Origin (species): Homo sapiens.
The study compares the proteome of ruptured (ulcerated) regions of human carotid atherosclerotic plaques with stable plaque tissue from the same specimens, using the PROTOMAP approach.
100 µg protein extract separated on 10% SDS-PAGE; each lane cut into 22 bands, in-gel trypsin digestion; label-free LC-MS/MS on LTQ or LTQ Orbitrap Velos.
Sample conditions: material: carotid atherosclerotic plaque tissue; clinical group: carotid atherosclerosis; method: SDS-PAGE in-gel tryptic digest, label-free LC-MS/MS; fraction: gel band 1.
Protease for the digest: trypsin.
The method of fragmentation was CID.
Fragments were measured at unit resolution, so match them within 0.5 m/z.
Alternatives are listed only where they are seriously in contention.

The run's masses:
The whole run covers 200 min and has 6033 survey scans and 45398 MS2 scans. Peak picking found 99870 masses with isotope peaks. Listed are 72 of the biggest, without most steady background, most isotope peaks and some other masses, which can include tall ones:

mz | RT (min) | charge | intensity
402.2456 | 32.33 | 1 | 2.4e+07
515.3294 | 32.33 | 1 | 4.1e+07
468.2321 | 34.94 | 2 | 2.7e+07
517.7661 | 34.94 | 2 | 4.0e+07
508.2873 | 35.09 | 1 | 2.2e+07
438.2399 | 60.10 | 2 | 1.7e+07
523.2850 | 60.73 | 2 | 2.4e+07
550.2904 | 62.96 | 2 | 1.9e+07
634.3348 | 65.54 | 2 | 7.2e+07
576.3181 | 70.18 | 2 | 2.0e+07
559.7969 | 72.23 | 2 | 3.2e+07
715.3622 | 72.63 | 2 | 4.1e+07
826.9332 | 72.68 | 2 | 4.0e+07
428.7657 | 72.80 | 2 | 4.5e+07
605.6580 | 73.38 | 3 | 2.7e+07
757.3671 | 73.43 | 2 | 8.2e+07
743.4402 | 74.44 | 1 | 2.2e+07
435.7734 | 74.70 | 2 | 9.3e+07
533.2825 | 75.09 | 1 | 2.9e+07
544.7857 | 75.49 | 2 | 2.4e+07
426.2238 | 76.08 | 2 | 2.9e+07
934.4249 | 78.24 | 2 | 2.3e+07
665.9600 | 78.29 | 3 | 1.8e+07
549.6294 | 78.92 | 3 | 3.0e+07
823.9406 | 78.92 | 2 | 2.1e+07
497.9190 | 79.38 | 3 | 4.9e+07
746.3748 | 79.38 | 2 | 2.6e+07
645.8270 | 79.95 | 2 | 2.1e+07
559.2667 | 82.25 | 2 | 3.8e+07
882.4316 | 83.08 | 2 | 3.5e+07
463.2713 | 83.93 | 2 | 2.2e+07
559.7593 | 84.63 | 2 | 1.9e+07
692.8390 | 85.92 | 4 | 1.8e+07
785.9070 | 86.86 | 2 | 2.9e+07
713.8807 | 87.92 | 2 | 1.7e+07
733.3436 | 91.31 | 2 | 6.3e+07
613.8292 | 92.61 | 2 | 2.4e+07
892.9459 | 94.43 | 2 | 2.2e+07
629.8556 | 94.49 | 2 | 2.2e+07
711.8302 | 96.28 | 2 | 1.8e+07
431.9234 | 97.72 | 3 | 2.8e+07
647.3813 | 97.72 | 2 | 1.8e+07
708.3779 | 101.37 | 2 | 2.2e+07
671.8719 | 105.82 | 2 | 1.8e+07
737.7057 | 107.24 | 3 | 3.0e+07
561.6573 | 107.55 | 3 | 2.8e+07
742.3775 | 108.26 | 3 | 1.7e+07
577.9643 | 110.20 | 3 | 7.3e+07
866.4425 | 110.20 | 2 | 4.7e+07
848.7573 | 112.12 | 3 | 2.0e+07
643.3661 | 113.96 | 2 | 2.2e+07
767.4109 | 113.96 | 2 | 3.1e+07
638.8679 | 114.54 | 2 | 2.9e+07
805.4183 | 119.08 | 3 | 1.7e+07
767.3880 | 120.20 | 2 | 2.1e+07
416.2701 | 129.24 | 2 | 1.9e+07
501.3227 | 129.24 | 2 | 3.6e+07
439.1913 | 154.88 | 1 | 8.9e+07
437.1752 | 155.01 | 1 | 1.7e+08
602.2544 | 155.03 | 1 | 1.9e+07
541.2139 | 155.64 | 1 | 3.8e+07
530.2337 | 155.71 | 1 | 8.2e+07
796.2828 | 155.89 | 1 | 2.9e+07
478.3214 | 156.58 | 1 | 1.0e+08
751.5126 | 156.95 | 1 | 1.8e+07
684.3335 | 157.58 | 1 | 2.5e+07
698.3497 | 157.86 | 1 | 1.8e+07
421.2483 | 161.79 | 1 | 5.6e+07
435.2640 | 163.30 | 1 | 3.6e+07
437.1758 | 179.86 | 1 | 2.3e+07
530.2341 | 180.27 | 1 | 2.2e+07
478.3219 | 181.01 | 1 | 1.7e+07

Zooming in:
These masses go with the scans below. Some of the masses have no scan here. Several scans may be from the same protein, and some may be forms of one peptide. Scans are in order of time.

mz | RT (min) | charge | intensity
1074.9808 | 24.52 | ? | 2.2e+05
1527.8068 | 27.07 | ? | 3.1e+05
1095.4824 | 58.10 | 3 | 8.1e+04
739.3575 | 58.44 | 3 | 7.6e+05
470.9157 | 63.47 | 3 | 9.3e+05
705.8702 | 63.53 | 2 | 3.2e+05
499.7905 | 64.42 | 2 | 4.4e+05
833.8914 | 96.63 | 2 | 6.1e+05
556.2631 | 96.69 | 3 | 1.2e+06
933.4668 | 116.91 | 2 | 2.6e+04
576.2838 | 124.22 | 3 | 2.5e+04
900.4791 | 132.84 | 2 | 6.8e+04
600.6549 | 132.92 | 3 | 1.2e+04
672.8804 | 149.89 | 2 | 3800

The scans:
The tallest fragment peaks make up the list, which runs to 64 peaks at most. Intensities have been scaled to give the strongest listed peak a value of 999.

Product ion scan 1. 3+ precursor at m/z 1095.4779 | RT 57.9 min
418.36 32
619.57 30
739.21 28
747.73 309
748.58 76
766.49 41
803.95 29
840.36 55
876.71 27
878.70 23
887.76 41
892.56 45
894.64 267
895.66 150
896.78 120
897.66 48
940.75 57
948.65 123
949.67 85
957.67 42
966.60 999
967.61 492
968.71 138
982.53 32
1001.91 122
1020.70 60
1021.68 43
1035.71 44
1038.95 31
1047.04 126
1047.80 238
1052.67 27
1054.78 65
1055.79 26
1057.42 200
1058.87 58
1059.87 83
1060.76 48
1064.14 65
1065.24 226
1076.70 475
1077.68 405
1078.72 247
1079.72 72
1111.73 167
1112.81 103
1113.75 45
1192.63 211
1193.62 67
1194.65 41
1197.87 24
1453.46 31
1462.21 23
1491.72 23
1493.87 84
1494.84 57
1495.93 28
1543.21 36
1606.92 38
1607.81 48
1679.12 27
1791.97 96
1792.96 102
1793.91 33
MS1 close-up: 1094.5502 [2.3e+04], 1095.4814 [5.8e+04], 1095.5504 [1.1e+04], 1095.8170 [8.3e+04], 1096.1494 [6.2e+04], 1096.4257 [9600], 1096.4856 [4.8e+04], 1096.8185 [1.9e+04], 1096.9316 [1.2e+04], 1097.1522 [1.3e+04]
Annotation:
y6	619.57
y10	957.67
y11 +P	1054.78
y12 +G	1111.73
y16	1493.87
y16^2+	747.73
y22^2+	1047.04
y31^2+	1453.46
y32^3+ +P	1001.91
y35^3+ +PAG	1076.70
b11	892.56
b12 +K	1020.70
b14 +GD	1192.63
b18	1606.92
b18^2+	803.95
b20 +GQ	1791.97
b12 M+1	1021.68
y11 M+1	1055.79
y12 M+1	1112.81
b14 M+1	1193.62
y16 M+1	1494.84
b20 M+1	1792.96
Best candidate: GPAGPP(ox)GGP(ox)GDKGDP(ox)GEDGQP(ox)GPDGPP(ox)GPAGTTGQR [35%]

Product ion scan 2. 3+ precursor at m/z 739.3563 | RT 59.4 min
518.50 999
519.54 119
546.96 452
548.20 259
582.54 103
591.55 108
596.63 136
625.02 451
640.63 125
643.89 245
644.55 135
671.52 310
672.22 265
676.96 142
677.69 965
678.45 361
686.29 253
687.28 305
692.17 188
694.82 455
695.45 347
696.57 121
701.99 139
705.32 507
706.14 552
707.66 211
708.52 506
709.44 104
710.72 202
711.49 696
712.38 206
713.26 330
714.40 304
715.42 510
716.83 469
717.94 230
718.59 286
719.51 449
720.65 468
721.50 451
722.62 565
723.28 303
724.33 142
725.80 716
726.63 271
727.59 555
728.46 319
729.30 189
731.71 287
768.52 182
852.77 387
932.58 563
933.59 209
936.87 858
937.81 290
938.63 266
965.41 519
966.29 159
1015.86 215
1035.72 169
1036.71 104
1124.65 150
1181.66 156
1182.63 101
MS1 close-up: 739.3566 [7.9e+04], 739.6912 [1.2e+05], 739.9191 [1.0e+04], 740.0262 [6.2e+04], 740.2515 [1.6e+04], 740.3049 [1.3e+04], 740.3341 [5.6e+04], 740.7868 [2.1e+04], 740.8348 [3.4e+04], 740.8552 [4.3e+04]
Annotation:
y7	671.52
y8 +P	768.52
y12^2+	546.96
y13^2+ +V	596.63
y18^2+	852.77
y20^2+ +PA	936.87
y21^2+ +G	965.41
y21^3+	643.89
y22^2+ +T	1015.86
y23^3+ +E	720.65
b12	1124.65
b13 +G	1181.66
b13^2+	591.55
b23^2+ or y11	1035.72
b13 M+1	1182.63
Best candidate: GETGPAGRP(ox)GEVGPP(ox)GPP(ox)GPAGEK [30%]

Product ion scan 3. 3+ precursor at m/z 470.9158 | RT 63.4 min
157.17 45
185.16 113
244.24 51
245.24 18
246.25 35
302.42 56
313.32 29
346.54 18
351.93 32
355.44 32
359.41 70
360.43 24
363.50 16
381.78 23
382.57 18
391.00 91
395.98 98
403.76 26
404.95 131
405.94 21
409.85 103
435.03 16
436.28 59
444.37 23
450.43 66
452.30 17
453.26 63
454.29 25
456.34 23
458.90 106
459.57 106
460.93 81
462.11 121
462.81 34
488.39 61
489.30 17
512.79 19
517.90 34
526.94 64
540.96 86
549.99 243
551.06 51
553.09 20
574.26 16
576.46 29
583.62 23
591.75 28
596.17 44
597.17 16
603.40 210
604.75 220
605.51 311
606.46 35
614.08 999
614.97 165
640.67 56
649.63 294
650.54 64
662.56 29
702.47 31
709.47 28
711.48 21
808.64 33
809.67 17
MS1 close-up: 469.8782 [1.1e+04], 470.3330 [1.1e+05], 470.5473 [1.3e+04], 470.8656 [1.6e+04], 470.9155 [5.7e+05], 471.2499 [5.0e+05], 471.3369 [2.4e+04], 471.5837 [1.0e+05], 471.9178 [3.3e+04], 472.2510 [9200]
Annotation:
y2 +AR	246.25
y3 +L	359.41
y4 +E	488.39
y5 +D	603.40
y6 +V	702.47
y6^2+	351.93
y10^2+	549.99
y11^2+ +Q	614.08
y11^3+	409.85
y12^2+ +A	649.63
b2 +LA	185.16
b3 +Q	313.32
b7	709.47
b7^2+	355.44
b8 +V	808.64
b8^2+	404.95
b9^2+ +D	462.11
b10^2+ +E	526.94
b11^2+ +L	583.62
y10-H2O^2+	540.96
b8-H2O^2+	395.98
y3 M+1	360.43
b8 M+1	809.67
Best candidate: LAQGHTTVDELAR [99%]

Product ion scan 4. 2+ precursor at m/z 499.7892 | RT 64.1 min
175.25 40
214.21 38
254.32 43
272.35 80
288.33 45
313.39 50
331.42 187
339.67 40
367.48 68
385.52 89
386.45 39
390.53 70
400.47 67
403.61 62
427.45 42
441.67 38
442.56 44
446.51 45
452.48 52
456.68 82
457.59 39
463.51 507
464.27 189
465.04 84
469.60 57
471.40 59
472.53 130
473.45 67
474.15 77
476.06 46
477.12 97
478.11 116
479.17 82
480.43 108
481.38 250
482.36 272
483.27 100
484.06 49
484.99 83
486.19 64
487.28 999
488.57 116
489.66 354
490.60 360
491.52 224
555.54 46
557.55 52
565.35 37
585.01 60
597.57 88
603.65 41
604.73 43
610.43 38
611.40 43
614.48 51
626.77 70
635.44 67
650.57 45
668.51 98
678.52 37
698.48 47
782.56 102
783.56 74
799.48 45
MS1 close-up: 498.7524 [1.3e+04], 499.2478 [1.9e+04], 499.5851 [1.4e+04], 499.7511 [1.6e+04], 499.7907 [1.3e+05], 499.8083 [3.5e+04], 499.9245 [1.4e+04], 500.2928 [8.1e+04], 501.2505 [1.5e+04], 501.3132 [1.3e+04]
Annotation: no ion series assigned
Best candidate: no peptide assigned

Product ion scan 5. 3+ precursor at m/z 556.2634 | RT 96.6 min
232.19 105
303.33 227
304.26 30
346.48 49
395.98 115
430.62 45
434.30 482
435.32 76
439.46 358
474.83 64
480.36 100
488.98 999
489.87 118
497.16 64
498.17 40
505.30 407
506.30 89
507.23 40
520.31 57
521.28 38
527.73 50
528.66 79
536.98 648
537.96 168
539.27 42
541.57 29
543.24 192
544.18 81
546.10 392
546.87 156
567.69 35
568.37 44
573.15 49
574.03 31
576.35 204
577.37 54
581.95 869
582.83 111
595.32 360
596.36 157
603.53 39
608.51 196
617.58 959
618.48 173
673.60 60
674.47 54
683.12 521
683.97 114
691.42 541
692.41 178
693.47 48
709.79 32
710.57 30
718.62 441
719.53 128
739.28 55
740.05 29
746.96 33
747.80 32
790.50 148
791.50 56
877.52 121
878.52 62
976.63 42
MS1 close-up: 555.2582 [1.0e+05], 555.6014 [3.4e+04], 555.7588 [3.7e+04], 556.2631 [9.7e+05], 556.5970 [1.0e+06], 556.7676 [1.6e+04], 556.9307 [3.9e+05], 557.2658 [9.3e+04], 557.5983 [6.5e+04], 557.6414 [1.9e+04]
Annotation:
y2 +GR	232.19
y3 +A	303.33
y4 +M	434.30
y5 +A	505.30
y6 +A	576.35
y7 +D	691.42
y8 +V	790.50
y8^2+	395.98
y11^2+ +PGQ	536.98
b5	595.32
b8 +PGQ	877.52
b8^2+	439.46
b9 +V	976.63
b9^2+	488.98
b10^2+ +D	546.10
b11^2+ +A	581.95
b12^2+ +A	617.58
b13^2+ +M	683.12
b14^2+ +A	718.62
b15^2+ +G	746.96
b12-H2O^2+	608.51
y4 M+1	435.32
y5 M+1	506.30
b5 M+1	596.36
y8 M+1	791.50
b8 M+1	878.52
Best candidate: DWHGVPGQVDAAMAGR [99%]

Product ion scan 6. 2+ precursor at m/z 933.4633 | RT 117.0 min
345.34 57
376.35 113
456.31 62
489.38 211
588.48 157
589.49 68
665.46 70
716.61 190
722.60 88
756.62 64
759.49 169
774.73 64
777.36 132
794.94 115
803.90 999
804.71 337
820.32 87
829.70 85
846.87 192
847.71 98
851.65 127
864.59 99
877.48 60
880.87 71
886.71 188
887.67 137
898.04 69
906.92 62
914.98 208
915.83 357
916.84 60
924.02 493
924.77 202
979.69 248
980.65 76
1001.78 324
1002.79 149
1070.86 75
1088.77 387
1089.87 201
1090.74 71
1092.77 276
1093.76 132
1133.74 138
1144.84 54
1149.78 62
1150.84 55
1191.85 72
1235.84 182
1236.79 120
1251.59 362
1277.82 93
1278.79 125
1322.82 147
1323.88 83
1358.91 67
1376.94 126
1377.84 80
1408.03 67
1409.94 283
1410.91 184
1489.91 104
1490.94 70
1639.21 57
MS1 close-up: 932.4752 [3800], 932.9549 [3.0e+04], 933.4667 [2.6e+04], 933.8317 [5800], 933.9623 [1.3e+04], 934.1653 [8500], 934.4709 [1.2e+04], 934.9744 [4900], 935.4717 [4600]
Annotation:
y5	722.60
y6 +E	851.65
y7 +Q	979.69
y8 +I	1092.77
y9 +V	1191.85
y10 +S	1278.79
y11 +E	1408.03
y14 +SGS	1639.21
y14^2+	820.32
b6	588.48
b8 +SV	774.73
b11 +IQE	1144.84
b8-H2O	756.62
parent-H2O^2+	924.02
b6 M+1	589.49
y7 M+1	980.65
y8 M+1	1093.76
Best candidate: VQSGSESVIQEYVD(cam)LR [25%]; else VQSGSESVIQE(cam)YVDLR [10%]
These differ only in where the modification sits.

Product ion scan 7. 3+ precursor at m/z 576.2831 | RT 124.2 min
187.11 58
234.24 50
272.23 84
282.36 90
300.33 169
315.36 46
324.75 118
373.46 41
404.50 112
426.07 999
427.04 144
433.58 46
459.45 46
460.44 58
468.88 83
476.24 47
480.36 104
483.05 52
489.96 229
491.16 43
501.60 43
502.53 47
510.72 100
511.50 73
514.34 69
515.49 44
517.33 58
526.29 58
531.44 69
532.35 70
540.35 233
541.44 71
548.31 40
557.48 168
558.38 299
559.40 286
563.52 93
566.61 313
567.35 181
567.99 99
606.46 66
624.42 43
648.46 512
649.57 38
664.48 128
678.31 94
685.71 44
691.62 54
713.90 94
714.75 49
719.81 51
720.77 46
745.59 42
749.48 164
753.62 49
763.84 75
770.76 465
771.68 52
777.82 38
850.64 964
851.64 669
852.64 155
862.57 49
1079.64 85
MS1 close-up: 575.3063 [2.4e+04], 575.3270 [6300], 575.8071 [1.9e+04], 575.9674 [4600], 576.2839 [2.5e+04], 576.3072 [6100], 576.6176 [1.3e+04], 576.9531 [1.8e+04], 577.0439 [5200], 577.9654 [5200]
Annotation:
y4	480.36
y6 +PA	648.46
y6^2+	324.75
y8^2+ +GC(cam)	433.58
y9^2+ +L	489.96
y11^2+ +YW	664.48
b3 +SIA	272.23
b5 +QY	563.52
b5^2+	282.36
b6 +W	749.48
b7 +L	862.57
b8^2+ +G	460.44
b9 +C(cam)	1079.64
b9^2+	540.35
b11^2+ +PA	624.42
y6 M+1	649.57
Best candidate: SIAQYWLGC(cam)PAPGH(cam)L [70%]

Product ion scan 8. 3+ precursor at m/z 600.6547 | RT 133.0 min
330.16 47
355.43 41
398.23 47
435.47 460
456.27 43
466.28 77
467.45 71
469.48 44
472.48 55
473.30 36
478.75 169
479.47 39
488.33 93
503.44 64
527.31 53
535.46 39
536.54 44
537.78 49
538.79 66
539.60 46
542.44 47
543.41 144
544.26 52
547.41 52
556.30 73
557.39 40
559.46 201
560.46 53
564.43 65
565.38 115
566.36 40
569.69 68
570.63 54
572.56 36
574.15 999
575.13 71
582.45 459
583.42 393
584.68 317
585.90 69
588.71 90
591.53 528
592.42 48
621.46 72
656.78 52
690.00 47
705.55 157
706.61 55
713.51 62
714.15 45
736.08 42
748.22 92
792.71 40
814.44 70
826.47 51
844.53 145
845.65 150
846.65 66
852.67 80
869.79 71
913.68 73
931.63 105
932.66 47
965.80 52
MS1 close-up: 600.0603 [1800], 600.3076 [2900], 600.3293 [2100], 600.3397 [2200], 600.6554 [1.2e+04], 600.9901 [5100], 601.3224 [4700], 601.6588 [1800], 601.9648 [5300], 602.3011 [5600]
Annotation:
y4	488.33
y5 +A	559.46
y9^2+	435.47
y10^2+ +S	478.75
y16^2+	736.08
b9	844.53
b10 +S	931.63
b12^2+ +PG	543.41
y9-NH3	852.67
b17-H2O^2+	748.22
y5 M+1	560.46
b10 M+1	932.66
Best candidate: DTLGSEGALSPGGVASLLR [90%]

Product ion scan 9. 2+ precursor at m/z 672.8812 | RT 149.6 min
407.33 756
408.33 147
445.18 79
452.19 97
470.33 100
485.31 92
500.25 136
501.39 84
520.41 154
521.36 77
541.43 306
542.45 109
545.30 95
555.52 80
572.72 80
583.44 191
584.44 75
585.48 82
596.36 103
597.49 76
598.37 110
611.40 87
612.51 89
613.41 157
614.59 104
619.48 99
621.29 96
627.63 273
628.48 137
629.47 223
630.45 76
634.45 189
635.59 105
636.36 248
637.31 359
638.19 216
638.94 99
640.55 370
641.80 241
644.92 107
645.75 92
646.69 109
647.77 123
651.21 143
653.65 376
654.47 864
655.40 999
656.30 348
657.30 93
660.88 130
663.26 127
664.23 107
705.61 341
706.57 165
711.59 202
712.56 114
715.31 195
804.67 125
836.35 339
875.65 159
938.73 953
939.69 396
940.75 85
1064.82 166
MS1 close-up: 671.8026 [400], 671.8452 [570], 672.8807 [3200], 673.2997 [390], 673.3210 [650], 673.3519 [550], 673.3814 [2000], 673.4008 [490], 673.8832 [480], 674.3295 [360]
Annotation: no ion series assigned
Best candidate: unassigned

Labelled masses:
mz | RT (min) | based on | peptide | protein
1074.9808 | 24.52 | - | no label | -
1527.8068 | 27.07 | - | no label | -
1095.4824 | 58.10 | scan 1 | GPAGPP(ox)GGP(ox)GDKGDP(ox)GEDGQP(ox)GPDGPP(ox)GPAGTTGQR (only a guess) | COL5A2, if the peptide is right
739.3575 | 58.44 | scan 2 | GETGPAGRP(ox)GEVGPP(ox)GPP(ox)GPAGEK (only a guess) | COL1A1, if the peptide is right
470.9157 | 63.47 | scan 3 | LAQGHTTVDELAR | PLEC
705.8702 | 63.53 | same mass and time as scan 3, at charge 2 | LAQGHTTVDELAR | PLEC
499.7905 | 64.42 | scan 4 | no label | -
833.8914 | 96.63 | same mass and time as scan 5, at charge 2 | DWHGVPGQVDAAMAGR | VTN
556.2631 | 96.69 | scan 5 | DWHGVPGQVDAAMAGR | VTN
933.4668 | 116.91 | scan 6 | VQSGSESVIQEYVD(cam)LR (only a guess) | PLEC, if the peptide is right
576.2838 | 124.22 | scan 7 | SIAQYWLGC(cam)PAPGH(cam)L (uncertain) | VTN, if the peptide is right
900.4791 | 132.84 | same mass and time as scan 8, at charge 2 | DTLGSEGALSPGGVASLLR | C4A (or a close relative)
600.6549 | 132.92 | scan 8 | DTLGSEGALSPGGVASLLR | C4A (or a close relative)
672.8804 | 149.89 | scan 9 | no label | -